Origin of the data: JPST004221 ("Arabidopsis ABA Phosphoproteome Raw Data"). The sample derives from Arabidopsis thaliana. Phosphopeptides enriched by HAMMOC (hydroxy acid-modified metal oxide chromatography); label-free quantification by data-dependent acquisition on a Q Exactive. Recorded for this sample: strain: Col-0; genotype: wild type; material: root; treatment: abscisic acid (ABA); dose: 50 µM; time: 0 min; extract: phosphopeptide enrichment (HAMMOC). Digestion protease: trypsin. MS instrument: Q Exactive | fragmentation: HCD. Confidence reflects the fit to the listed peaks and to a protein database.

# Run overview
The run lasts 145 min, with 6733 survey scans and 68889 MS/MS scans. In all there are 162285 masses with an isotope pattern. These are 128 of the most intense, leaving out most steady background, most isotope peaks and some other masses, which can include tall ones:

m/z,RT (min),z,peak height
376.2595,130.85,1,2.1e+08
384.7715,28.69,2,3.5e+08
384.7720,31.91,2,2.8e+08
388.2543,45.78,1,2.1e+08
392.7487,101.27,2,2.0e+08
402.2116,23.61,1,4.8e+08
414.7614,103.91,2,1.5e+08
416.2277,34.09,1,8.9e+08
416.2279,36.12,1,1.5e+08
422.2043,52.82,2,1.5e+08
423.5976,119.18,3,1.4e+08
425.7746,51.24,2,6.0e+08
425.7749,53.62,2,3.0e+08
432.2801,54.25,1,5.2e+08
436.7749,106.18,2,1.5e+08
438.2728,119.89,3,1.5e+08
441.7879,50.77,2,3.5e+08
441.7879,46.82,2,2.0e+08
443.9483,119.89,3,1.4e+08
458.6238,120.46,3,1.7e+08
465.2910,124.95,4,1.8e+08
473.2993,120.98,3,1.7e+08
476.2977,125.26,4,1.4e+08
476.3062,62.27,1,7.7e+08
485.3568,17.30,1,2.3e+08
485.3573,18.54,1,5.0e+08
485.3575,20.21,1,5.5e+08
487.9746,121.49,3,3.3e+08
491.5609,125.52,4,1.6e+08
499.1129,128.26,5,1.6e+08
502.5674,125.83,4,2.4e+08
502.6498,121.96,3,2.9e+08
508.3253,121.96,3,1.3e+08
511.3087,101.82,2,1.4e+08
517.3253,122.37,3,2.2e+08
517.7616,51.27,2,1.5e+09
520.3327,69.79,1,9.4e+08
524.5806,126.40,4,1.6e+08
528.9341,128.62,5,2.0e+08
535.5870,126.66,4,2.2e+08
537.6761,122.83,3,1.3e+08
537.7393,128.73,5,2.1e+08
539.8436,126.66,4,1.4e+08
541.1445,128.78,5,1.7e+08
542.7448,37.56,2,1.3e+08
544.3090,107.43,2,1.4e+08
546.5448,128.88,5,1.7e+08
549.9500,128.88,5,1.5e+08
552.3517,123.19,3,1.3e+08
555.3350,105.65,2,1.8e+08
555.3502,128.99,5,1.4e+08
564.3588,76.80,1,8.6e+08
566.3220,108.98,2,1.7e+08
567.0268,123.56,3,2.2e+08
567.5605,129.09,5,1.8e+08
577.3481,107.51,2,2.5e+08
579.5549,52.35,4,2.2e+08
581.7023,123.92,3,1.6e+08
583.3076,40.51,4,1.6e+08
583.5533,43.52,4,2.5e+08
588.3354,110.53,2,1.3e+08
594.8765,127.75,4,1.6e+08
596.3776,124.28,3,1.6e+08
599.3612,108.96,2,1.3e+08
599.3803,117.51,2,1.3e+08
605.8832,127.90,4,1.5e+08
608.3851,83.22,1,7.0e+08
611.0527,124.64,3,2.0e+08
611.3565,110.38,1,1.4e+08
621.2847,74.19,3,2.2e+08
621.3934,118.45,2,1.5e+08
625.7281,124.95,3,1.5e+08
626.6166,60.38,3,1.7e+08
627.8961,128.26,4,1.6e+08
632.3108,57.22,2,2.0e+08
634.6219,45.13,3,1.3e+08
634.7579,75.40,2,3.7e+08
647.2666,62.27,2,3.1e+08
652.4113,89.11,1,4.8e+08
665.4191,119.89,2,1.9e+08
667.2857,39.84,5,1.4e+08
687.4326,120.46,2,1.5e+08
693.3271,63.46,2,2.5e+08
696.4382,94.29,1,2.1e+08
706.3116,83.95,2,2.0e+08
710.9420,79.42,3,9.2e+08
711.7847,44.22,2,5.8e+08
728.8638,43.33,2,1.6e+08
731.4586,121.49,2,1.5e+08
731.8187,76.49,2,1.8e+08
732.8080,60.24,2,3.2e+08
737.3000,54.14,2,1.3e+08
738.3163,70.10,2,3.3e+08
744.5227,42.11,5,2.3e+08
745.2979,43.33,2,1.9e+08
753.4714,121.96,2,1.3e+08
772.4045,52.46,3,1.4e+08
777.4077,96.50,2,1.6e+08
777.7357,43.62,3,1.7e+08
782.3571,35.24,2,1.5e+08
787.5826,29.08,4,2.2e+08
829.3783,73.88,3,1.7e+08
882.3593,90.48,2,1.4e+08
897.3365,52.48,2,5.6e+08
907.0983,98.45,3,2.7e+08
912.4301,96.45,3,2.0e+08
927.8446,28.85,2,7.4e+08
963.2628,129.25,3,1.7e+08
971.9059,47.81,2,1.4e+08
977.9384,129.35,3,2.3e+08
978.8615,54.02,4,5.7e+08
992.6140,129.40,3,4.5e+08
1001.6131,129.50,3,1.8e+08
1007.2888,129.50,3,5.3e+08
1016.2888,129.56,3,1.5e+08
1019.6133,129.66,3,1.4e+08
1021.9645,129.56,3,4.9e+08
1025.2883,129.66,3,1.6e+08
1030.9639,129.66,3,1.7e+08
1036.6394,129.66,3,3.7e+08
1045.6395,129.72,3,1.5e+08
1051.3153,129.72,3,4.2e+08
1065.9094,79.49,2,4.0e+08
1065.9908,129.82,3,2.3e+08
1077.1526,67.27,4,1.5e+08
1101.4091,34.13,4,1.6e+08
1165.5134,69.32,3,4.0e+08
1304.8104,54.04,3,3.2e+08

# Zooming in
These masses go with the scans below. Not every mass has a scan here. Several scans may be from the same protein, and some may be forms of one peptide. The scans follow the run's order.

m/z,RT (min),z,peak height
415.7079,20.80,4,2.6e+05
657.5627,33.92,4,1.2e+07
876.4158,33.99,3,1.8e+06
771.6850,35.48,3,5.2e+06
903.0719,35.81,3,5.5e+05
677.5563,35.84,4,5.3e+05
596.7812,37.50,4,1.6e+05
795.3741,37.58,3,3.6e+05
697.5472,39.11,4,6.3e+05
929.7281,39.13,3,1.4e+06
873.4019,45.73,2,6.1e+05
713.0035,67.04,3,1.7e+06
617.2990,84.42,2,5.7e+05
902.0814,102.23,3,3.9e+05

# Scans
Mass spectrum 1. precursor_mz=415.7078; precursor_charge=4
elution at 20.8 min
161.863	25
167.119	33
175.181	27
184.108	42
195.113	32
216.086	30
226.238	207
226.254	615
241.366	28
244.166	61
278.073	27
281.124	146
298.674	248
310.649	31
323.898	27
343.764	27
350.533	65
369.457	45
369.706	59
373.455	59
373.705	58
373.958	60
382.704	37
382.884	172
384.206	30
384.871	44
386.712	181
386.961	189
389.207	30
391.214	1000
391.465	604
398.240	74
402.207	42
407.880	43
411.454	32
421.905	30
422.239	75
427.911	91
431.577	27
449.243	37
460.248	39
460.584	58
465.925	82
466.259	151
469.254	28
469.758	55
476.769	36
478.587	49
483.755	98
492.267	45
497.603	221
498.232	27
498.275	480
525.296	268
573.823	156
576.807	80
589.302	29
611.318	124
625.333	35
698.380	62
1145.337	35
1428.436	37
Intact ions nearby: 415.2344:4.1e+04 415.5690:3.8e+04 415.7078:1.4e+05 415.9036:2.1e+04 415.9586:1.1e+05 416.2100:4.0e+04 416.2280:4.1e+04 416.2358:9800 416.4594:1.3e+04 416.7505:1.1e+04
Annotation: nothing assigned
Proposed peptides: unknown

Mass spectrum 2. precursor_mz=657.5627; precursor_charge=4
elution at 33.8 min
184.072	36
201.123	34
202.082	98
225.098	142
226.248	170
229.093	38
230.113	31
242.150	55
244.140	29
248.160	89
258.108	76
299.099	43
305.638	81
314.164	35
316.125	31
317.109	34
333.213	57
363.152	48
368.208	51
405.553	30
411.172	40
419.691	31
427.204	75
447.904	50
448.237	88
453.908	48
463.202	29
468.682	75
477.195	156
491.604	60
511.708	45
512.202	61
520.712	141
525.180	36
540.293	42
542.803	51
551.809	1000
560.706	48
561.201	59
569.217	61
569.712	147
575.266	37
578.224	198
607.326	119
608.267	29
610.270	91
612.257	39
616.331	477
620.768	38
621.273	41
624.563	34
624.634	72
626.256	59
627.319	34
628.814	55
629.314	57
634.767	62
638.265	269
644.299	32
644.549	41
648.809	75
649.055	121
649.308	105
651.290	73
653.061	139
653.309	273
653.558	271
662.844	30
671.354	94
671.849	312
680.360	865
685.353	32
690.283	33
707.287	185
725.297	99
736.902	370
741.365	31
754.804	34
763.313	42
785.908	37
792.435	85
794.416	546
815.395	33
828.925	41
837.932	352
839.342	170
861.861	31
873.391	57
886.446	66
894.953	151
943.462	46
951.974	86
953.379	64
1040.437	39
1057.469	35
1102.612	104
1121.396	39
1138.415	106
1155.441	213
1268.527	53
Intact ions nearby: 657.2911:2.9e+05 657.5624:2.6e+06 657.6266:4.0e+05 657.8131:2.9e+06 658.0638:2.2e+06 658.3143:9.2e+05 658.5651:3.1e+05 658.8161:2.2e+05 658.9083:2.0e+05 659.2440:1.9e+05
Annotation: 333.213 = y3 +SVK, 792.435 = y8, 1102.612 = y11 +PGR, 551.809 = y11^2, 368.208 = y11^3, 616.331 = y12^2 +E, 680.360 = y13^2 +Q, 453.908 = y13^3, 736.902 = y14^2 +I, 491.604 = y14^3, 794.416 = y15^2 +D, 837.932 = y16^2 +S, 894.953 = y17^2 +N, 951.974 = y18^2 +N, 244.140 = b2 +SR, 525.180 = b4 +S[Phospho]N, 638.265 = b5 +L, 725.297 = b6 +S, 363.152 = b6^2, 839.342 = b7 +N, 953.379 = b8 +N, 477.195 = b8^2, 520.712 = b9^2 +S, 1155.441 = b10 +D, 578.224 = b10^2, 1268.527 = b11 +I, 634.767 = b11^2, 763.313 = b13^2 +QE, 542.803 = y11-H2O^2, 607.326 = y12-H2O^2, 671.354 = y13-H2O^2, 671.849 = y13-NH3^2, 785.908 = y15-NH3^2, 828.925 = y16-H2O^2, 886.446 = y17-NH3^2, 943.462 = y18-NH3^2, 427.204 = b4-H3PO4, 540.293 = b5-H3PO4, 627.319 = b6-H3PO4, 707.287 = b6-H2O, 314.164 = b6-H3PO4^2, 741.365 = b7-H3PO4, 411.172 = b7-H2O^2, 468.682 = b8-NH3^2, 511.708 = b9-H2O^2, 512.202 = b9-NH3^2, 1057.469 = b10-H3PO4, 1138.415 = b10-NH3, 569.217 = b10-H2O^2, 569.712 = b10-NH3^2, 626.256 = b11-NH3^2, 690.283 = b12-NH3^2, 754.804 = b13-NH3^2, 610.270 = a5, 653.061 = parent-H2O^4, 653.309 = parent-NH3^4, 184.072 = SN-H2O internal, 201.123 = LS internal, 202.082 = SN internal, 225.098 = HS internal, 229.093 = NN internal, 230.113 = QE-CO internal, 242.150 = IQ internal, 258.108 = QE internal, 299.099 = NSD-H2O internal, 316.125 = SNN internal, 317.109 = NSD internal, 653.558 = parent-NH3^4 isotope
Proposed peptides:
* SRS[Phospho]NLSNNSDIQEPGRPPAGHSVK [95%]
* S[Phospho]RSNLSNNSDIQEPGRPPAGHSVK [5%]
Source protein: Cellulose synthase-like protein D2 (CSLD2, Q9LFL0)

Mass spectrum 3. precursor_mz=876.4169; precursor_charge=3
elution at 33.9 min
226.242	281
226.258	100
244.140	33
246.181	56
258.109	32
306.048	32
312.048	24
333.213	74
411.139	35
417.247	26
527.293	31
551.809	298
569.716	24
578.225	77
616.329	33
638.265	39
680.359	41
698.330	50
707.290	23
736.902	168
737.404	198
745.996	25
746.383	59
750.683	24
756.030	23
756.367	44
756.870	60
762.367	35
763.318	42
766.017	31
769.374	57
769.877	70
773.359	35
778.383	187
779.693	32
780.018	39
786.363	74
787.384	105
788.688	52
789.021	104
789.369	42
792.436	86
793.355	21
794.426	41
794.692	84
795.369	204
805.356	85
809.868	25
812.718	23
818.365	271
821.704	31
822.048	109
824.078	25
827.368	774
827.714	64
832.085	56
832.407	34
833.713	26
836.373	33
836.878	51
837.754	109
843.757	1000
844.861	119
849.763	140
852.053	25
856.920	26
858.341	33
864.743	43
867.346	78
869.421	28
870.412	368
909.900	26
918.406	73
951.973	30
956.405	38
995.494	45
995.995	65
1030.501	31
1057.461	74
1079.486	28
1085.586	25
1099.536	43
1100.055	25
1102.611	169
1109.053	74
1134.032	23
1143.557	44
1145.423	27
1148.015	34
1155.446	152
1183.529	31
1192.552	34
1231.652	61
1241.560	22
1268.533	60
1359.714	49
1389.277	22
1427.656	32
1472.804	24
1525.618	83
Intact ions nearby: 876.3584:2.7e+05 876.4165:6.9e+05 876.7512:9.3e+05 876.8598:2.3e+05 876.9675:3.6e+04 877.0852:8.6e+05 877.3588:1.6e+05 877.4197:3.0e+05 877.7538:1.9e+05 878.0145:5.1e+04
Same neutral mass as scan 2, in a different charge state and at about the same time. Recurring here: that scan's y3, y8, y11, y11^2, y12^2, y13^2, y14^2 and y18^2.
Annotation: 246.181 = y2 +VK, 333.213 = y3 +S, 527.293 = y5 +GH, 792.436 = y8 +PPA, 1102.611 = y11 +PGR, 551.809 = y11^2, 1231.652 = y12 +E, 616.329 = y12^2, 1359.714 = y13 +Q, 680.359 = y13^2, 1472.804 = y14 +I, 736.902 = y14^2, 951.973 = y18^2, 995.494 = y19^2 +S, 1109.053 = y21^2 +NL, 1192.552 = y22^2 +S[Phospho], 795.369 = y22^3, 244.140 = b2 +SR, 411.139 = b3 +S[Phospho], 638.265 = b5 +NL, 1155.446 = b10, 578.225 = b10^2, 1268.533 = b11 +I, 1525.618 = b13 +QE, 763.318 = b13^2, 918.406 = b16^2 +PGR, 1079.486 = b20^2, 1148.015 = b21^2 +H, 1085.586 = y11-NH3, 1100.055 = y21-H2O^2, 1143.557 = y22-H3PO4^2, 707.290 = b6-H2O, 1057.461 = b10-H3PO4, 569.716 = b10-NH3^2, 1427.656 = b13-H3PO4, 869.421 = b16-H3PO4^2, 909.900 = b16-NH3^2, 1030.501 = b20-H3PO4^2, 843.757 = parent-H3PO4^3, 870.412 = parent-H2O^3, 258.109 = QE internal, 737.404 = y14^2 isotope, 995.995 = y19^2 isotope
Proposed peptides:
* SRS[Phospho]NLSNNSDIQEPGRPPAGHSVK [95%]
Source protein: Cellulose synthase-like protein D2 (CSLD2, Q9LFL0)

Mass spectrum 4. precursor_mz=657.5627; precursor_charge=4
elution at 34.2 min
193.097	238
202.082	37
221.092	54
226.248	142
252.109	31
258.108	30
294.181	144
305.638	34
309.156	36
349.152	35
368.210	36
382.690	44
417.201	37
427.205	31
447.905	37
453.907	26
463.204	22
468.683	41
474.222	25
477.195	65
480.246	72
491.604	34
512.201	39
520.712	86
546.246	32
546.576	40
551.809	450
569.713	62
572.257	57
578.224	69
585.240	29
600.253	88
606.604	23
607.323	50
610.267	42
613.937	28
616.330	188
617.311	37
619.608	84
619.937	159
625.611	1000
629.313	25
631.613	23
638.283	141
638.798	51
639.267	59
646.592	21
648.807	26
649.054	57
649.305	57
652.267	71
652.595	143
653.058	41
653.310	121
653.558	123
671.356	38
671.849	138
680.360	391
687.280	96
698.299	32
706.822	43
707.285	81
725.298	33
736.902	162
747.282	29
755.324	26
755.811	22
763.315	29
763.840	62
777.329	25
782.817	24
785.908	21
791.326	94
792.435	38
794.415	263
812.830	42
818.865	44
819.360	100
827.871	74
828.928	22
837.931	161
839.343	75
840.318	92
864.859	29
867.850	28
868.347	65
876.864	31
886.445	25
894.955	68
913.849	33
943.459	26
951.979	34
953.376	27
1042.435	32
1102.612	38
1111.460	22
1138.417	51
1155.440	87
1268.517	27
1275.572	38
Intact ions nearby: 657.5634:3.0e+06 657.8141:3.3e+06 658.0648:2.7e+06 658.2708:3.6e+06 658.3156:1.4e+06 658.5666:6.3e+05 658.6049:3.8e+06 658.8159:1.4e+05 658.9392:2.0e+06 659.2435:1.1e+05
The same precursor as scan 2 and at about the same time. A modification may sit on another residue here, which would move the fragments between the two sites. Recurring here: that scan's y13^2, y13^3, y14^2, y14^3, y15^2, y16^2, y17^2 and y18^2.
Annotation: 792.435 = y8, 1102.612 = y11 +PGR, 551.809 = y11^2, 368.210 = y11^3, 616.330 = y12^2 +E, 680.360 = y13^2 +Q, 453.907 = y13^3, 736.902 = y14^2 +I, 491.604 = y14^3, 794.415 = y15^2 +D, 837.931 = y16^2 +S, 894.955 = y17^2 +N, 951.979 = y18^2 +N, 725.298 = b6, 839.343 = b7 +N, 953.376 = b8 +N, 477.195 = b8^2, 520.712 = b9^2 +S, 1155.440 = b10 +D, 578.224 = b10^2, 1268.517 = b11 +I, 763.315 = b13^2 +QE, 607.323 = y12-H2O^2, 671.356 = y13-H2O^2, 671.849 = y13-NH3^2, 785.908 = y15-NH3^2, 828.928 = y16-H2O^2, 886.445 = y17-NH3^2, 943.459 = y18-NH3^2, 427.205 = b4-H3PO4, 707.285 = b6-H2O, 468.683 = b8-NH3^2, 512.201 = b9-NH3^2, 1138.417 = b10-NH3, 569.713 = b10-NH3^2, 653.058 = parent-H2O^4, 653.310 = parent-NH3^4, 202.082 = SN internal, 258.108 = QE internal, 653.558 = parent-NH3^4 isotope
Proposed peptides:
* S[Phospho]RSNLSNNSDIQEPGRPPAGHSVK [50%]
* SRS[Phospho]NLSNNSDIQEPGRPPAGHSVK [35%]
Source protein: Cellulose synthase-like protein D2 (CSLD2, Q9LFL0)

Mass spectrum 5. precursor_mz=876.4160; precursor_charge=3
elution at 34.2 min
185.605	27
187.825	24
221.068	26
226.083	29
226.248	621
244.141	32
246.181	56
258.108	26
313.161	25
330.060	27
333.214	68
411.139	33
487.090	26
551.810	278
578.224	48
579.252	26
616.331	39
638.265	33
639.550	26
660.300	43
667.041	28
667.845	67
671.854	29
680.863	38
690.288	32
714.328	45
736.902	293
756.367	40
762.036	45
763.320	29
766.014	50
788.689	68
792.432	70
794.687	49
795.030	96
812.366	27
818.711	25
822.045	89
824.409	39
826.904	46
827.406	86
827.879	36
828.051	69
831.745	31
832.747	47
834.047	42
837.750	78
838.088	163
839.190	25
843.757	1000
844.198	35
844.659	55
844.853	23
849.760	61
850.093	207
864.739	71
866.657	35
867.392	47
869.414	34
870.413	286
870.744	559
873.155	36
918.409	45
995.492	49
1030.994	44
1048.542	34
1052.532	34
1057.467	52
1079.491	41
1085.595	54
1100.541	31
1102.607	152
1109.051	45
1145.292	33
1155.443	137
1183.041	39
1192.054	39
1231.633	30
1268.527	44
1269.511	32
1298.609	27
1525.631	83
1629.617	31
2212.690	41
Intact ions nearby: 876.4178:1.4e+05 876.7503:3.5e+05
The same precursor as scan 3 and at about the same time. The peaks in common include scan 3's y3, y8, y11, y11^2, y12^2, y14^2, y19^2 and y21^2.
Annotation: 246.181 = y2 +VK, 333.214 = y3 +S, 792.432 = y8, 1102.607 = y11 +PGR, 551.810 = y11^2, 616.331 = y12^2 +E, 736.902 = y14^2 +IQ, 995.492 = y19^2, 1109.051 = y21^2 +NL, 244.141 = b2 +SR, 411.139 = b3 +S[Phospho], 638.265 = b5 +NL, 1155.443 = b10, 578.224 = b10^2, 1268.527 = b11 +I, 1525.631 = b13 +QE, 763.320 = b13^2, 918.409 = b16^2 +PGR, 1079.491 = b20^2, 671.854 = y13-NH3^2, 1100.541 = y21-NH3^2, 313.161 = b3-H3PO4, 1057.467 = b10-H3PO4, 1298.609 = b12-H3PO4, 690.288 = b12-NH3^2, 714.328 = b13-H3PO4^2, 869.414 = b16-H3PO4^2, 843.757 = parent-H3PO4^3, 870.413 = parent-H2O^3, 870.744 = parent-NH3^3, 258.108 = QE internal
Proposed peptides:
* SRS[Phospho]NLSNNSDIQEPGRPPAGHSVK [80%]
* S[Phospho]RSNLSNNSDIQEPGRPPAGHSVK [10%]
Source protein: Cellulose synthase-like protein D2 (CSLD2, Q9LFL0)

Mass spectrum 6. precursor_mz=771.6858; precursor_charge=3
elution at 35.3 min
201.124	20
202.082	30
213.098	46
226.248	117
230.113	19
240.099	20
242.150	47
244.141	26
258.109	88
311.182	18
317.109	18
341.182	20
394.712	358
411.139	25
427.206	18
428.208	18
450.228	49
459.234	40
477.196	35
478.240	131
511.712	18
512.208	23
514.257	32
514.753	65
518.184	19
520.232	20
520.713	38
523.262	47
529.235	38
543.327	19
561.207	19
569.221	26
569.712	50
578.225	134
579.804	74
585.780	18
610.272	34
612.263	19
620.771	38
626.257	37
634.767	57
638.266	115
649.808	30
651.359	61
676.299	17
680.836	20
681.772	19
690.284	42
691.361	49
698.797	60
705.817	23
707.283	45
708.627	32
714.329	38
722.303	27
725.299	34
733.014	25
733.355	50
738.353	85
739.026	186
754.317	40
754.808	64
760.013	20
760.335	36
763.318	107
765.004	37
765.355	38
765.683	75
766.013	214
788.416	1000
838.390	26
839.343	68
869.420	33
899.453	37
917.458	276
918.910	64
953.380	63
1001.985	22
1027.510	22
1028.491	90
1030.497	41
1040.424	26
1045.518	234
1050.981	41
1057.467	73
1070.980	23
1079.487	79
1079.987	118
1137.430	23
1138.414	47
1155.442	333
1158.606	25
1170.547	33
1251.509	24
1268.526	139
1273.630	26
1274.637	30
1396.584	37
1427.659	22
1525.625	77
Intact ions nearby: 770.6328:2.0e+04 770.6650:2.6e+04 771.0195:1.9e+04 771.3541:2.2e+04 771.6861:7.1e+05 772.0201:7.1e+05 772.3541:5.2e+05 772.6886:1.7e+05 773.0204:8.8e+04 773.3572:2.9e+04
Compared with scan 2, this peptide measures about 314.19 Da lighter. Shared peaks include scan 2's b8, b8^2, b9^2, b10, b10^2, b11, b11^2 and b13^2. Shifted by that mass, divided by the ion's charge: scan 2's y8 to 478.240 (y5 here), y11 to 788.416 (y8 here), y11^2 to 394.712 (y8^2 here), y12^2 to 459.234 (y9^2 here), y13^2 to 523.262 (y10^2 here).
Annotation: 213.098 = y2 +GH, 478.240 = y5 +PPA, 691.361 = y7 +GR, 788.416 = y8 +P, 394.712 = y8^2, 917.458 = y9 +E, 459.234 = y9^2, 1045.518 = y10 +Q, 523.262 = y10^2, 1158.606 = y11 +I, 579.804 = y11^2, 1273.630 = y12 +D, 680.836 = y13^2 +S, 838.390 = y16^2 +SNN, 244.141 = b2 +SR, 411.139 = b3 +S[Phospho], 638.266 = b5 +NL, 725.299 = b6 +S, 839.343 = b7 +N, 953.380 = b8 +N, 477.196 = b8^2, 1040.424 = b9 +S, 520.713 = b9^2, 1155.442 = b10 +D, 578.225 = b10^2, 1268.526 = b11 +I, 634.767 = b11^2, 1396.584 = b12 +Q, 698.797 = b12^2, 1525.625 = b13 +E, 763.318 = b13^2, 1050.981 = b19^2, 1079.487 = b20^2 +G, 899.453 = y9-H2O, 450.228 = y9-H2O^2, 1027.510 = y10-H2O, 1028.491 = y10-NH3, 514.257 = y10-H2O^2, 514.753 = y10-NH3^2, 427.206 = b4-H3PO4, 707.283 = b6-H2O, 428.208 = b8-H3PO4^2, 511.712 = b9-H2O^2, 1057.467 = b10-H3PO4, 1137.430 = b10-H2O, 1138.414 = b10-NH3, 529.235 = b10-H3PO4^2, 569.221 = b10-H2O^2, 569.712 = b10-NH3^2, 1170.547 = b11-H3PO4, 1251.509 = b11-NH3, 585.780 = b11-H3PO4^2, 626.257 = b11-NH3^2, 649.808 = b12-H3PO4^2, 690.284 = b12-NH3^2, 1427.659 = b13-H3PO4, 714.329 = b13-H3PO4^2, 754.317 = b13-H2O^2, 754.808 = b13-NH3^2, 869.420 = b16-H3PO4^2, 1001.985 = b19-H3PO4^2, 1030.497 = b20-H3PO4^2, 1070.980 = b20-NH3^2, 610.272 = a5, 739.026 = parent-H3PO4^3, 765.683 = parent-H2O^3, 766.013 = parent-NH3^3, 201.124 = LS internal, 202.082 = SN internal, 230.113 = QE-CO internal, 240.099 = QE-H2O internal, 242.150 = IQ internal, 258.109 = QE internal, 311.182 = PGR internal, 317.109 = NSD internal, 1079.987 = b20^2 isotope, 1274.637 = y12 isotope
Proposed peptides:
* SRS[Phospho]NLSNNSDIQEPGRPPAGH [90%]
* S[Phospho]RSNLSNNSDIQEPGRPPAGH [10%]
Source protein: Cellulose synthase-like protein D2 (CSLD2, Q9LFL0)

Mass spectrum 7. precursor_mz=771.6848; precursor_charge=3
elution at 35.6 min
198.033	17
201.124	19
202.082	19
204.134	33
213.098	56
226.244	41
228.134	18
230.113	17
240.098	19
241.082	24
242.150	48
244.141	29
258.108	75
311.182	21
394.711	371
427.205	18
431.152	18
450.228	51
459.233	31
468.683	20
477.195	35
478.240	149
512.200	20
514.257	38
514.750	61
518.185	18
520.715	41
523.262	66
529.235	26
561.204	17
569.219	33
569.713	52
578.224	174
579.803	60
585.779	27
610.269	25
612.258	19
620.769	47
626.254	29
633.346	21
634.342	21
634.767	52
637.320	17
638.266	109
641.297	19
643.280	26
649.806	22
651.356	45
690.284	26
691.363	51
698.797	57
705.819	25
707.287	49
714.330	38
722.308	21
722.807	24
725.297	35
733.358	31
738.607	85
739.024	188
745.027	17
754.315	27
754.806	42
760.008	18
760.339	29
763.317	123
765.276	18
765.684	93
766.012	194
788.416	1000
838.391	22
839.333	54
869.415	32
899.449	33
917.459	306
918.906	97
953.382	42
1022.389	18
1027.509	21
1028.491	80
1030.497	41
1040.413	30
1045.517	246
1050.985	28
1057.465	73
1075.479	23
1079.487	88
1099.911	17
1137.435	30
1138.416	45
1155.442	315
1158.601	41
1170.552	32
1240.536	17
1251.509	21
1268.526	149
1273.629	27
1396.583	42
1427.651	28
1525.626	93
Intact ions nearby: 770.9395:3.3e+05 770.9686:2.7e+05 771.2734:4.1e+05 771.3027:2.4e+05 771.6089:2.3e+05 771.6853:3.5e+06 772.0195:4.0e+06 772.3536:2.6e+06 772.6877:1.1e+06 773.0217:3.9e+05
The same precursor as scan 6 and at about the same time. Shared peaks include scan 6's y9, y9^2, y10, y10^2, y11, y11^2, y12 and y16^2.
Annotation: 213.098 = y2 +GH, 478.240 = y5 +PPA, 634.342 = y6 +R, 691.363 = y7 +G, 788.416 = y8 +P, 394.711 = y8^2, 917.459 = y9 +E, 459.233 = y9^2, 1045.517 = y10 +Q, 523.262 = y10^2, 1158.601 = y11 +I, 579.803 = y11^2, 1273.629 = y12 +D, 637.320 = y12^2, 838.391 = y16^2, 244.141 = b2 +SR, 638.266 = b5 +S[Phospho]NL, 725.297 = b6 +S, 839.333 = b7 +N, 953.382 = b8 +N, 477.195 = b8^2, 1040.413 = b9 +S, 520.715 = b9^2, 1155.442 = b10 +D, 578.224 = b10^2, 1268.526 = b11 +I, 634.767 = b11^2, 1396.583 = b12 +Q, 698.797 = b12^2, 1525.626 = b13 +E, 763.317 = b13^2, 1050.985 = b19^2, 1079.487 = b20^2 +G, 899.449 = y9-H2O, 450.228 = y9-H2O^2, 1027.509 = y10-H2O, 1028.491 = y10-NH3, 514.257 = y10-H2O^2, 514.750 = y10-NH3^2, 427.205 = b4-H3PO4, 707.287 = b6-H2O, 468.683 = b8-NH3^2, 512.200 = b9-NH3^2, 1057.465 = b10-H3PO4, 1137.435 = b10-H2O, 1138.416 = b10-NH3, 529.235 = b10-H3PO4^2, 569.219 = b10-H2O^2, 569.713 = b10-NH3^2, 1170.552 = b11-H3PO4, 1251.509 = b11-NH3, 585.779 = b11-H3PO4^2, 626.254 = b11-NH3^2, 649.806 = b12-H3PO4^2, 690.284 = b12-NH3^2, 1427.651 = b13-H3PO4, 714.330 = b13-H3PO4^2, 754.315 = b13-H2O^2, 754.806 = b13-NH3^2, 869.415 = b16-H3PO4^2, 1030.497 = b20-H3PO4^2, 610.269 = a5, 1240.536 = a11, 739.024 = parent-H3PO4^3, 765.684 = parent-H2O^3, 766.012 = parent-NH3^3, 201.124 = LS internal, 202.082 = SN internal, 228.134 = NL internal, 230.113 = QE-CO internal, 240.098 = QE-H2O internal, 242.150 = IQ internal, 258.108 = QE internal, 311.182 = PGR internal, 431.152 = NNSD internal
Proposed peptides:
* SRS[Phospho]NLSNNSDIQEPGRPPAGH [90%]
* S[Phospho]RSNLSNNSDIQEPGRPPAGH [5%]
Source protein: Cellulose synthase-like protein D2 (CSLD2, Q9LFL0)

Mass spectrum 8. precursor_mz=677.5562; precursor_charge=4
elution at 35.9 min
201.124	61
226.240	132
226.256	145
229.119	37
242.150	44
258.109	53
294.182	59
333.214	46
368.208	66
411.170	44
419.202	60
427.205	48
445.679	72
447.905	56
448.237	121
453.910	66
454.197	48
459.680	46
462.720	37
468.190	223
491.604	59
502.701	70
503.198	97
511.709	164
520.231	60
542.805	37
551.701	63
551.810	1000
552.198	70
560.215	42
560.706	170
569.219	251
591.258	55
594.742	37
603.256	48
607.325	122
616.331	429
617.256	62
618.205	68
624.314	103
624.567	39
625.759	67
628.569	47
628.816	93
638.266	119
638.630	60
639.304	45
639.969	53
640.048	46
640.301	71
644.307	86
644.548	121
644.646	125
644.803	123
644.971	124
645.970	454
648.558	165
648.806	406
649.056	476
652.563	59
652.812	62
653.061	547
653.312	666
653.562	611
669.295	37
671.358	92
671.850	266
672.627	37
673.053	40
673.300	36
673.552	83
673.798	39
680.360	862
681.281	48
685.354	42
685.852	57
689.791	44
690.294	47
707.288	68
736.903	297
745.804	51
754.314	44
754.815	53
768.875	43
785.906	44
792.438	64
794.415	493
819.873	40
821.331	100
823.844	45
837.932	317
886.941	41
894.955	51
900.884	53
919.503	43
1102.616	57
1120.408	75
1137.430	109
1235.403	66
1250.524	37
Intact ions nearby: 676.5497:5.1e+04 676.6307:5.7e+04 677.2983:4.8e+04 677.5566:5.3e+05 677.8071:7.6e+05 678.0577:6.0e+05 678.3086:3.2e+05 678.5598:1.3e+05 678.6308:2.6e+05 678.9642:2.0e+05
Against scan 3, this peptide measures about 79.97 Da heavier. The peaks in common include that scan's b5, y3, y8, y11, y11^2, y12^2, y13^2 and y14^2. Shifted by that mass, divided by the ion's charge: that scan's b10 to 1235.403, b10^2 to 618.205.
Annotation: 333.214 = y3 +SVK, 792.438 = y8, 1102.616 = y11 +PGR, 551.810 = y11^2, 368.208 = y11^3, 616.331 = y12^2 +E, 680.360 = y13^2 +Q, 453.910 = y13^3, 736.903 = y14^2 +I, 491.604 = y14^3, 794.415 = y15^2 +D, 837.932 = y16^2 +S, 894.955 = y17^2 +N, 638.266 = b5, 1235.403 = b10, 618.205 = b10^2, 542.805 = y11-H2O^2, 607.325 = y12-H2O^2, 671.358 = y13-H2O^2, 671.850 = y13-NH3^2, 785.906 = y15-NH3^2, 427.205 = b4-H3PO4, 707.288 = b6-H3PO4, 411.170 = b7-H3PO4^2, 468.190 = b8-H3PO4^2, 511.709 = b9-H3PO4^2, 1137.430 = b10-H3PO4, 569.219 = b10-H3PO4^2, 1250.524 = b11-H3PO4, 625.759 = b11-H3PO4^2, 689.791 = b12-H3PO4^2, 754.314 = b13-H3PO4^2, 653.061 = parent-H3PO4^4, 673.053 = parent-H2O^4, 673.300 = parent-NH3^4, 201.124 = DI-CO internal, 229.119 = DI internal, 242.150 = IQ internal, 258.109 = QE internal, 653.312 = parent-H3PO4^4 isotope, 653.562 = parent-H3PO4^4 2nd isotope, 673.552 = parent-NH3^4 isotope, 673.798 = parent-NH3^4 2nd isotope, 690.294 = b12-H3PO4^2 isotope, 754.815 = b13-H3PO4^2 isotope
Proposed peptides:
* S[Phospho]RSNLS[Phospho]NNSDIQEPGRPPAGHSVK [75%]
* SRS[Phospho]NLS[Phospho]NNSDIQEPGRPPAGHSVK [20%]
Source protein: Cellulose synthase-like protein D2 (CSLD2, Q9LFL0)

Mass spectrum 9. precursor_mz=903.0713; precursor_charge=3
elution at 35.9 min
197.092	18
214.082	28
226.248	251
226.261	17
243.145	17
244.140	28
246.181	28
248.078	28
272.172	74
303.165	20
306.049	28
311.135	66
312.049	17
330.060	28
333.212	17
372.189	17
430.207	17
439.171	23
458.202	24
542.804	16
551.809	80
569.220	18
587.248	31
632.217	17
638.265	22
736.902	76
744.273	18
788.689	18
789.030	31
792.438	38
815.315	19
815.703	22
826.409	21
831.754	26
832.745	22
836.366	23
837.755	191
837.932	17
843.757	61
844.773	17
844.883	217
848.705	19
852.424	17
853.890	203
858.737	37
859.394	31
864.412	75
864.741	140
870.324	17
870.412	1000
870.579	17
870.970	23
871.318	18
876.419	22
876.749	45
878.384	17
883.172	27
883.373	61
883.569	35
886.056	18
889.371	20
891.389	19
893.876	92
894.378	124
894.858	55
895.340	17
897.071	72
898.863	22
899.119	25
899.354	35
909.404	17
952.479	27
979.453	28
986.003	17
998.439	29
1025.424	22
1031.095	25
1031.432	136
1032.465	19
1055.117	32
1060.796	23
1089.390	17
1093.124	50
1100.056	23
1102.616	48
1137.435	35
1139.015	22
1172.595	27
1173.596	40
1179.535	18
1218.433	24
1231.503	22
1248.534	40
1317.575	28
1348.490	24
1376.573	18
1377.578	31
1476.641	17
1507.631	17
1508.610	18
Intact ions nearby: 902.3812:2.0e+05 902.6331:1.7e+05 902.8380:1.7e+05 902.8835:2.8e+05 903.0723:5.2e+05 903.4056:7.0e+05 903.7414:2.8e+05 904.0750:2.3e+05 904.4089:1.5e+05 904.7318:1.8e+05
Compared with scan 3, the neutral mass is about 79.96 Da heavier. Shared peaks include that scan's b2, b5, y2, y3, y8, y11, y11^2 and y14^2. Shifted by that mass: that scan's b11 to 1348.490.
Annotation: 246.181 = y2 +VK, 333.212 = y3 +S, 792.438 = y8, 1102.616 = y11 +PGR, 551.809 = y11^2, 736.902 = y14^2 +IQE, 837.932 = y16^2 +SD, 244.140 = b2 +SR, 638.265 = b5 +S[Phospho]NL, 1348.490 = b11, 542.804 = y11-H2O^2, 1100.056 = y21-H3PO4^2, 1137.435 = b10-H3PO4, 569.220 = b10-H3PO4^2, 909.404 = b16-H3PO4^2, 1139.015 = b21-H3PO4^2, 870.412 = parent-H3PO4^3, 897.071 = parent-H2O^3
Proposed peptides:
* SRS[Phospho]NLS[Phospho]NNSDIQEPGRPPAGHSVK [55%]
* S[Phospho]RSNLS[Phospho]NNSDIQEPGRPPAGHSVK [20%]
* SRS[Phospho]NLSNNS[Phospho]DIQEPGRPPAGHSVK [5%]
* anything else [20%]
Source protein: Cellulose synthase-like protein D2 (CSLD2, Q9LFL0)

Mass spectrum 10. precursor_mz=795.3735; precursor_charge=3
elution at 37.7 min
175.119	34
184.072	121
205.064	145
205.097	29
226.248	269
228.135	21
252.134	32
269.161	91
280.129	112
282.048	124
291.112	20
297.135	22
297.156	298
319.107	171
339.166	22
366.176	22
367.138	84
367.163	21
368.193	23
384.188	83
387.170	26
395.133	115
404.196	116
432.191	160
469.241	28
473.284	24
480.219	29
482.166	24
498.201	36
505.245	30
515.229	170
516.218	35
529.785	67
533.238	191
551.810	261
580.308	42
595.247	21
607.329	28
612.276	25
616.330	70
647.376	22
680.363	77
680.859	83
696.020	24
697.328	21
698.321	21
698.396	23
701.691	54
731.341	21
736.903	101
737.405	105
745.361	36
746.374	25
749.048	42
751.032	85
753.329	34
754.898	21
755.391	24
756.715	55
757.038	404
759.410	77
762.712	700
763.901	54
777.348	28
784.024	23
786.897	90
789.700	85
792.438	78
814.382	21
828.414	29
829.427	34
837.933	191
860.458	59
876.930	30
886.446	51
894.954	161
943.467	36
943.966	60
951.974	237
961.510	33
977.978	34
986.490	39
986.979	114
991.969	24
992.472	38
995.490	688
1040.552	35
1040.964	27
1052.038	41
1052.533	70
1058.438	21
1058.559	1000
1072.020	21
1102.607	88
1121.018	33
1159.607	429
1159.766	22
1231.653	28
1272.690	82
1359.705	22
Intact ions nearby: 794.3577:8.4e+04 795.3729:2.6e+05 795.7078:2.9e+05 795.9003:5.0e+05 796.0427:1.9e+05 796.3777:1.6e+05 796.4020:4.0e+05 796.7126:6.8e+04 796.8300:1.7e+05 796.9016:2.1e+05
Compared with scan 2, the neutral mass is about 243.12 Da lighter. The peaks in common include that scan's y11, y11^2, y12^2, y13^2, y14^2, y16^2, y17^2 and y18^2. Shifted by that mass: scan 2's b4 to 282.048 (b2 here), b5 to 395.133 (b3 here), b6 to 482.166 (b4 here).
Annotation: 792.438 = y8, 1102.607 = y11 +PGR, 551.810 = y11^2, 1231.653 = y12 +E, 616.330 = y12^2, 1359.705 = y13 +Q, 680.363 = y13^2, 736.903 = y14^2 +I, 837.933 = y16^2 +SD, 894.954 = y17^2 +N, 951.974 = y18^2 +N, 995.490 = y19^2 +S, 1052.038 = y20^2 +L, 701.691 = y20^3, 282.048 = b2 +S[Phospho]N, 395.133 = b3 +L, 482.166 = b4 +S, 607.329 = y12-H2O^2, 829.427 = y16-NH3^2, 886.446 = y17-NH3^2, 943.467 = y18-NH3^2, 986.490 = y19-H2O^2, 986.979 = y19-NH3^2, 184.072 = b2-H3PO4, 297.156 = b3-H3PO4, 384.188 = b4-H3PO4, 612.276 = b6-H3PO4, 367.138 = a3, 762.712 = parent-H3PO4^3, 789.700 = parent-NH3^3, 228.135 = NL internal, 680.859 = y13^2 isotope, 737.405 = y14^2 isotope, 943.966 = y18-NH3^2 isotope, 1052.533 = y20^2 isotope
Proposed peptides:
* S[Phospho]NLSNNSDIQEPGRPPAGHSVK [90%]
Source protein: Cellulose synthase-like protein D2 (CSLD2, Q9LFL0)
Another precursor seems to contribute: M[Oxidation]GNITPTTGTQGQIR (2+), giving 175.119 = y1, 205.064 = b2, 319.107 = b3, 432.191 = b4, 473.284 = y4, 533.238 = b5, 731.341 = b7, 759.410 = y7, 860.458 = y8, 961.510 = y9, 1058.559 = y10, 1159.607 = y11, 1272.690 = y12

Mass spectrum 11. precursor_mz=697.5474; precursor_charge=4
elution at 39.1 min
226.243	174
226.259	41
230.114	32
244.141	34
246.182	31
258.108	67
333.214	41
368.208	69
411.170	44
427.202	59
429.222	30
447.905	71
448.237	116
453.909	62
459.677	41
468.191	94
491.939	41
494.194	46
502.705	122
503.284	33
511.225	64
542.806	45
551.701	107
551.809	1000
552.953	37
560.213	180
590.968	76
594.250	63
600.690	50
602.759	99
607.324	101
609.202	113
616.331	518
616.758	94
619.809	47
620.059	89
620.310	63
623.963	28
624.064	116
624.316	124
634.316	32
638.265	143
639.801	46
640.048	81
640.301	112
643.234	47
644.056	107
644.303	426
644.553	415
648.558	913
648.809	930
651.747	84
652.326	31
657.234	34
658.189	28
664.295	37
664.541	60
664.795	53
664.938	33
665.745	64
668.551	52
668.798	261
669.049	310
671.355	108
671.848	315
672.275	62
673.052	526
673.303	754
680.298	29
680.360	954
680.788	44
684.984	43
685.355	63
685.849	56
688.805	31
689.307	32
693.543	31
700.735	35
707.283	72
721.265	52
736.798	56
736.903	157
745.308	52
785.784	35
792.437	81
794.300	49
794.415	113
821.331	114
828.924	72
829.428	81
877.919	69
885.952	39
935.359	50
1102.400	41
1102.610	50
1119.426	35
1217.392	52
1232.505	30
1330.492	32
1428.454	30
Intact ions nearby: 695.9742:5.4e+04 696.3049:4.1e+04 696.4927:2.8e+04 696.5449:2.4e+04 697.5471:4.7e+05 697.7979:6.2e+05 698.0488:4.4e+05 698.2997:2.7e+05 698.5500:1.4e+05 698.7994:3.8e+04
Compared with scan 3, the neutral mass is about 159.93 Da heavier. Shared peaks include scan 3's y2, y3, y8, y11, y11^2, y12^2, y13^2 and y14^2. Moved by the same mass, divided by the ion's charge: that scan's b10^2 to 658.189, b11 to 1428.454.
Annotation: 246.182 = y2 +VK, 333.214 = y3 +S, 792.437 = y8, 503.284 = y10^2 +GR, 1102.610 = y11 +P, 551.809 = y11^2, 368.208 = y11^3, 616.331 = y12^2 +E, 680.360 = y13^2 +Q, 453.909 = y13^3, 736.903 = y14^2 +I, 794.415 = y15^2 +D, 877.919 = y16^2 +S[Phospho], 244.141 = b2 +SR, 638.265 = b5 +S[Phospho]NL, 658.189 = b10^2, 1428.454 = b11 +I, 542.806 = y11-H2O^2, 607.324 = y12-H2O^2, 671.355 = y13-H2O^2, 671.848 = y13-NH3^2, 828.924 = y16-H3PO4^2, 885.952 = y17-H3PO4^2, 427.202 = b4-H3PO4, 707.283 = b6-H3PO4, 821.331 = b7-H3PO4, 411.170 = b7-H3PO4^2, 468.191 = b8-H3PO4^2, 1217.392 = b10-H3PO4, 609.202 = b10-H3PO4^2, 1330.492 = b11-H3PO4, 665.745 = b11-H3PO4^2, 794.300 = b13-H3PO4^2, 673.052 = parent-H3PO4^4, 230.114 = QE-CO internal, 258.108 = QE internal, 673.303 = parent-H3PO4^4 isotope, 829.428 = y16-H3PO4^2 isotope
Proposed peptides:
* SRS[Phospho]NLS[Phospho]NNS[Phospho]DIQEPGRPPAGHSVK [75%]
* S[Phospho]RSNLS[Phospho]NNS[Phospho]DIQEPGRPPAGHSVK [20%]
Source protein: Cellulose synthase-like protein D2 (CSLD2, Q9LFL0)

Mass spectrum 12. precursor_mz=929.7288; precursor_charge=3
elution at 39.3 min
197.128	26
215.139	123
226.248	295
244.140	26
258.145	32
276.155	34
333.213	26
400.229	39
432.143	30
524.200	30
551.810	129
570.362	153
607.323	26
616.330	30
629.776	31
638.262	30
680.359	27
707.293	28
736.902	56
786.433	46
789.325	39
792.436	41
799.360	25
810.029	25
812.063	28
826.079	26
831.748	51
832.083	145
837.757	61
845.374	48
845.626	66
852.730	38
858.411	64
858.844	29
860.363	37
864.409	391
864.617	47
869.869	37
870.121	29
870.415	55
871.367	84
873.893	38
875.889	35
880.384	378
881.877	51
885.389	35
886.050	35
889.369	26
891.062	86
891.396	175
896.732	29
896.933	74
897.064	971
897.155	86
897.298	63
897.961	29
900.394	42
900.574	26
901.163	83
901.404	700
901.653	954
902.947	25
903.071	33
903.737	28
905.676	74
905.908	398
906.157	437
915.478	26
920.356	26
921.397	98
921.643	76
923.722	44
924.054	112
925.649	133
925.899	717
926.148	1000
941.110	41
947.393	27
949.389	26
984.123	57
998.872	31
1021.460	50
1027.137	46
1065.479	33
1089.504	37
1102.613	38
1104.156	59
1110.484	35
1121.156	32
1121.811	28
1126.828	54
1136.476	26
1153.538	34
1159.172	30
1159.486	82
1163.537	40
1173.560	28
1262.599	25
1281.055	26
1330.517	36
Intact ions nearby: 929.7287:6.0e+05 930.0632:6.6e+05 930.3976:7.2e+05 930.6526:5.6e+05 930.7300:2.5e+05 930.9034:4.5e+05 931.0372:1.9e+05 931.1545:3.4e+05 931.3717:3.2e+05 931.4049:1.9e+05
Annotation: 333.213 = y3 +SVK, 792.436 = y8, 1102.613 = y11 +PGR, 551.810 = y11^2, 616.330 = y12^2 +E, 680.359 = y13^2 +Q, 736.902 = y14^2 +I, 244.140 = b2 +SR, 638.262 = b5 +S[Phospho]NL, 607.323 = y12-H2O^2, 707.293 = b6-H3PO4, 949.389 = b16-H3PO4^2, 897.064 = parent-H3PO4^3, 923.722 = parent-H2O^3, 924.054 = parent-NH3^3
Proposed peptides:
* SRS[Phospho]NLS[Phospho]NNS[Phospho]DIQEPGRPPAGHSVK [45%]
* S[Phospho]RSNLS[Phospho]NNS[Phospho]DIQEPGRPPAGHSVK [35%]
* S[Phospho]RS[Phospho]NLSNNS[Phospho]DIQEPGRPPAGHSVK [5%]
Source protein: Cellulose synthase-like protein D2 (CSLD2, Q9LFL0)

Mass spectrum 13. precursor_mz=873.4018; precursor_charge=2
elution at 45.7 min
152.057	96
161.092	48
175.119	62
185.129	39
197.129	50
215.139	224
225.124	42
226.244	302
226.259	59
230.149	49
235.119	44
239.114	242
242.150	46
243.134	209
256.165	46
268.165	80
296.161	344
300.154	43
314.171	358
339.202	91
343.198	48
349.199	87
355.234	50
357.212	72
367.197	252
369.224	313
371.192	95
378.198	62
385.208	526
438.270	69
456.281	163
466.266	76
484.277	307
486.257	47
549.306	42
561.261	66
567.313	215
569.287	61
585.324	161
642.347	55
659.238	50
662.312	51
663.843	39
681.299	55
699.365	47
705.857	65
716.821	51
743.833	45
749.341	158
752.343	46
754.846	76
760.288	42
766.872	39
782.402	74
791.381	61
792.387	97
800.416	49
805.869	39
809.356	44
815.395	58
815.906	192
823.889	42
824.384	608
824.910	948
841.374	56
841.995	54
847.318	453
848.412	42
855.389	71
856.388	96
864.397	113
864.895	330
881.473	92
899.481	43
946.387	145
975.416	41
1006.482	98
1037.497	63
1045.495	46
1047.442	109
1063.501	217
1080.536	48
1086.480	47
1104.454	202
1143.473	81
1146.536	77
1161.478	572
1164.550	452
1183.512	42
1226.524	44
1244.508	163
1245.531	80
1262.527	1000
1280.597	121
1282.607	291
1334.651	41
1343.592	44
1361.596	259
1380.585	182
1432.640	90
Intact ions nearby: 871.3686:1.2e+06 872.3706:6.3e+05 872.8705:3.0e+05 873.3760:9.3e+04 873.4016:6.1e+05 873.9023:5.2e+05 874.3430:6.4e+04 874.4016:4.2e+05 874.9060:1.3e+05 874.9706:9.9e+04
Annotation: 378.198 = y4, 659.238 = y6 +NS[Phospho], 760.288 = y7 +T, 847.318 = y8 +S, 946.387 = y9 +V, 1047.442 = y10 +T, 1104.454 = y11 +G, 1161.478 = y12 +G, 1262.527 = y13 +T, 1361.596 = y14 +V, 681.299 = y14^2, 1432.640 = y15 +A, 716.821 = y15^2, 752.343 = y16^2 +A, 243.134 = b2 +EL, 314.171 = b3 +A, 385.208 = b4 +A, 484.277 = b5 +V, 585.324 = b6 +T, 642.347 = b7 +G, 699.365 = b8 +G, 800.416 = b9 +T, 899.481 = b10 +V, 561.261 = y6-H3PO4, 662.312 = y7-H3PO4, 749.341 = y8-H3PO4, 848.412 = y9-H3PO4, 1006.482 = y11-H3PO4, 1063.501 = y12-H3PO4, 1143.473 = y12-H2O, 1164.550 = y13-H3PO4, 1244.508 = y13-H2O, 1343.592 = y14-H2O, 1334.651 = y15-H3PO4, 743.833 = y16-NH3^2, 225.124 = b2-H2O, 296.161 = b3-H2O, 367.197 = b4-H2O, 466.266 = b5-H2O, 567.313 = b6-H2O, 782.402 = b9-H2O, 881.473 = b10-H2O, 215.139 = a2, 357.212 = a4, 456.281 = a5, 864.397 = parent-H2O^2, 864.895 = parent-NH3^2, 185.129 = LA internal, 242.150 = AAV internal, 256.165 = LAA internal, 343.198 = AAVT internal, 355.234 = LAAV internal
Proposed peptides:
* ELAAVTGGTVSTNS[Phospho]GSSK [50%]
* ELAAVTGGTVSTNSGSS[Phospho]K [35%]
* ELAAVTGGTVSTNSGS[Phospho]SK [10%]
Source protein: AT-hook motif nuclear-localized protein 14 (AHL14, A1L4X7)

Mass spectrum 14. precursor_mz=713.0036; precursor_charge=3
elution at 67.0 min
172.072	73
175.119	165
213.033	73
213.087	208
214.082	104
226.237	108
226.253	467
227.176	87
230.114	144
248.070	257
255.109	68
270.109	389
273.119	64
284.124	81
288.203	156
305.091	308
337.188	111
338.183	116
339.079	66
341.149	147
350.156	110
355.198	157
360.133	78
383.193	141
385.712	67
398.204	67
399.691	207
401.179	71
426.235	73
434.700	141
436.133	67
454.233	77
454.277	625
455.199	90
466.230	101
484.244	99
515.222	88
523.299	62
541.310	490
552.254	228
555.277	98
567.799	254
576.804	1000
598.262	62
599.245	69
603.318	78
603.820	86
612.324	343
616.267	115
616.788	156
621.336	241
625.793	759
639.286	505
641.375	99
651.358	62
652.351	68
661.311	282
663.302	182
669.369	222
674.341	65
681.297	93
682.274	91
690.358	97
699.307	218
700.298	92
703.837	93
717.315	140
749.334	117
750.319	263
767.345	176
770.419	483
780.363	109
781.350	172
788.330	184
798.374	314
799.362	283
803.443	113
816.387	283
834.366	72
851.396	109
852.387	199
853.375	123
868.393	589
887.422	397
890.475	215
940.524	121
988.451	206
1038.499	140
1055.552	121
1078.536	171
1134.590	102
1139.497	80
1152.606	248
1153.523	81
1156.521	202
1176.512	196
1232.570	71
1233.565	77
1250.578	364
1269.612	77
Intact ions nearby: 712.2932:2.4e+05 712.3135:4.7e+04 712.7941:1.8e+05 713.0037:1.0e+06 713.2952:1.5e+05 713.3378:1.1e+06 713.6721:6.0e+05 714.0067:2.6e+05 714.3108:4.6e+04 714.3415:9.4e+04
Annotation: 175.119 = y1 +R, 288.203 = y2 +L, 455.199 = y3 +S[Phospho], 552.254 = y4 +P, 639.286 = y5 +S, 767.345 = y6 +Q, 868.393 = y7 +T, 434.700 = y7^2, 1038.499 = y9 +GL, 1153.523 = y10 +D, 1250.578 = y11 +P, 625.793 = y11^2, 661.311 = y12^2 +A, 172.072 = b2 +NG, 273.119 = b3 +T, 401.179 = b4 +Q, 515.222 = b5 +N, 616.267 = b6 +T, 717.315 = b7 +T, 816.387 = b8 +V, 887.422 = b9 +A, 1156.521 = b12 +PDG, 1269.612 = b13 +L, 454.277 = y4-H3PO4, 541.310 = y5-H3PO4, 669.369 = y6-H3PO4, 749.334 = y6-H2O, 750.319 = y6-NH3, 770.419 = y7-H3PO4, 385.712 = y7-H3PO4^2, 940.524 = y9-H3PO4, 1055.552 = y10-H3PO4, 1152.606 = y11-H3PO4, 1232.570 = y11-H2O, 576.804 = y11-H3PO4^2, 616.788 = y11-H2O^2, 612.324 = y12-H3PO4^2, 255.109 = b3-H2O, 598.262 = b6-H2O, 599.245 = b6-NH3, 699.307 = b7-H2O, 798.374 = b8-H2O, 799.362 = b8-NH3, 1139.497 = b12-NH3, 213.087 = PD internal, 230.114 = TQ internal, 270.109 = PDG internal, 284.124 = APD internal, 341.149 = APDG internal, 383.193 = VAPD internal, 484.244 = PDGLT internal, 1233.565 = y11-H2O isotope
Proposed peptides:
* NGTQNTTVAPDGLTQSPS[Phospho]LR [99%]
Source protein: ABC transporter G family member 11 (ABCG11, Q8RXN0)

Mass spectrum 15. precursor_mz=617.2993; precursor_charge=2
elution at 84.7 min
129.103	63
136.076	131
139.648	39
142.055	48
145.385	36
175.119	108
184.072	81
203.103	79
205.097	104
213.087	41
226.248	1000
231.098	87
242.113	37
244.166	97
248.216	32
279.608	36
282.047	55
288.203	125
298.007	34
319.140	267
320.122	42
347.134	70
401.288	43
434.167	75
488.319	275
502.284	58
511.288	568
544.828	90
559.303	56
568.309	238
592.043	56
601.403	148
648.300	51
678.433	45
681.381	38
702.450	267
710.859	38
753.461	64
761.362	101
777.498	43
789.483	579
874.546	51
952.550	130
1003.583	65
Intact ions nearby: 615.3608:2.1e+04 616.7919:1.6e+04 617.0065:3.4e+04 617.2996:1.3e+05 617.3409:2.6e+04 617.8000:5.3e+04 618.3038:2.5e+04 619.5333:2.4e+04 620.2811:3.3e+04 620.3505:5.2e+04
Annotation: 175.119 = y1 +R, 288.203 = y2 +L, 401.288 = y3 +I, 488.319 = y4 +S, 601.403 = y5 +L, 702.450 = y6 +T, 789.483 = y7 +S, 952.550 = y8 +Y, 282.047 = b3 +GGS[Phospho], 511.288 = y9-H3PO4^2, 184.072 = b3-H3PO4, 347.134 = b4-H3PO4, 434.167 = b5-H3PO4, 648.300 = b7-H3PO4, 568.309 = parent-H3PO4^2, 136.076 = imm Y
Proposed peptides:
* GGS[Phospho]YSTLSILR [99%]
Source protein: Protein DEHYDRATION-INDUCED 19 homolog 3 (DI19-3, Q84J70)

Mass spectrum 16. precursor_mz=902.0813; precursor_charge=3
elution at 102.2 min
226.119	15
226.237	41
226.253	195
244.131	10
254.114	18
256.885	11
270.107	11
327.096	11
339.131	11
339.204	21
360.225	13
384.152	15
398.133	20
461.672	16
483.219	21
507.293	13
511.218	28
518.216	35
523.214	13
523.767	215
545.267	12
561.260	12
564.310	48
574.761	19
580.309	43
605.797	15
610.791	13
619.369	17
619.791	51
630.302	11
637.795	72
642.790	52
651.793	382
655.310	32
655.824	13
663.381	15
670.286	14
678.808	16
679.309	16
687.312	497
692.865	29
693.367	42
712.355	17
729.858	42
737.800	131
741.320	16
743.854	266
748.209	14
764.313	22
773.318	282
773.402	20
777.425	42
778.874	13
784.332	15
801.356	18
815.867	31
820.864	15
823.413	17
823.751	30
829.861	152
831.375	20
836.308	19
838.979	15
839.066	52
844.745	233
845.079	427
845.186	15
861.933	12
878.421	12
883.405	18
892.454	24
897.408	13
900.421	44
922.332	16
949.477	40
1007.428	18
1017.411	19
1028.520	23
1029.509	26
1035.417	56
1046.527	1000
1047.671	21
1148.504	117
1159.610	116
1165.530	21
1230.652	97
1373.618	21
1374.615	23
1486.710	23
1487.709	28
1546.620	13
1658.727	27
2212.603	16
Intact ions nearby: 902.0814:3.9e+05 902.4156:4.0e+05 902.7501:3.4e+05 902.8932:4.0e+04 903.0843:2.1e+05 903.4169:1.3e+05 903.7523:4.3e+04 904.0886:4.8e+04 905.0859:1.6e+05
Annotation: 949.477 = y8, 1046.527 = y9 +P, 523.767 = y9^2, 778.874 = y13^2, 922.332 = b7, 461.672 = b7^2, 1035.417 = b8 +L, 518.216 = b8^2, 1148.504 = b9 +L, 574.761 = b9^2, 1658.727 = b13, 829.861 = b13^2, 561.260 = y5-NH3, 1028.520 = y9-H2O, 1029.509 = y9-NH3, 1017.411 = b8-H2O, 820.864 = b13-H2O^2, 1007.428 = a8, 511.218 = EFFS internal
Proposed peptides:
* MHS[Phospho]MQVQLLEFFSPSRQNTSTR [60%]
* anything else [40%]
Source protein: Lyase (At3g24640, Q3EB10), if the peptide is right

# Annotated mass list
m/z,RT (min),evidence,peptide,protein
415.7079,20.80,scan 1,unassigned,-
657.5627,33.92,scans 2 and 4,SRS[Phospho]NLSNNSDIQEPGRPPAGHSVK (site uncertain),CSLD2
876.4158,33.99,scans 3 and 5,SRS[Phospho]NLSNNSDIQEPGRPPAGHSVK,CSLD2
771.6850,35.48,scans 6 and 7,SRS[Phospho]NLSNNSDIQEPGRPPAGH (site uncertain),CSLD2
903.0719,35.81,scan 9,SRS[Phospho]NLS[Phospho]NNSDIQEPGRPPAGHSVK (site uncertain),CSLD2
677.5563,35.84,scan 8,S[Phospho]RSNLS[Phospho]NNSDIQEPGRPPAGHSVK (site uncertain),CSLD2
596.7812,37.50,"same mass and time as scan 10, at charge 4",S[Phospho]NLSNNSDIQEPGRPPAGHSVK,CSLD2
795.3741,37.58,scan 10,S[Phospho]NLSNNSDIQEPGRPPAGHSVK,CSLD2
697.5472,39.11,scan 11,SRS[Phospho]NLS[Phospho]NNS[Phospho]DIQEPGRPPAGHSVK (site uncertain),CSLD2
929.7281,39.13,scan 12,SRS[Phospho]NLS[Phospho]NNS[Phospho]DIQEPGRPPAGHSVK (site uncertain),CSLD2
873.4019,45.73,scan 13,ELAAVTGGTVSTNS[Phospho]GSSK (site uncertain),AHL14
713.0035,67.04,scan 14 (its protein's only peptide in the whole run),NGTQNTTVAPDGLTQSPS[Phospho]LR,ABCG11 (rests on one peptide)
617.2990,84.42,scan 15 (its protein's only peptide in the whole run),GGS[Phospho]YSTLSILR,DI19-3 (rests on one peptide)
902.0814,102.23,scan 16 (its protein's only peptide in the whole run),MHS[Phospho]MQVQLLEFFSPSRQNTSTR (uncertain),"Lyase (Q3EB10), if the peptide is right (rests on one peptide)"

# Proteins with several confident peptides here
- Scans 2, 3, 4, 5, 6, 7, 8, 9, 10, 11 and 12: 3 peptides of Cellulose synthase-like protein D2 (CSLD2, Q9LFL0). These scans cover residues 10-33 of its 1145 residues.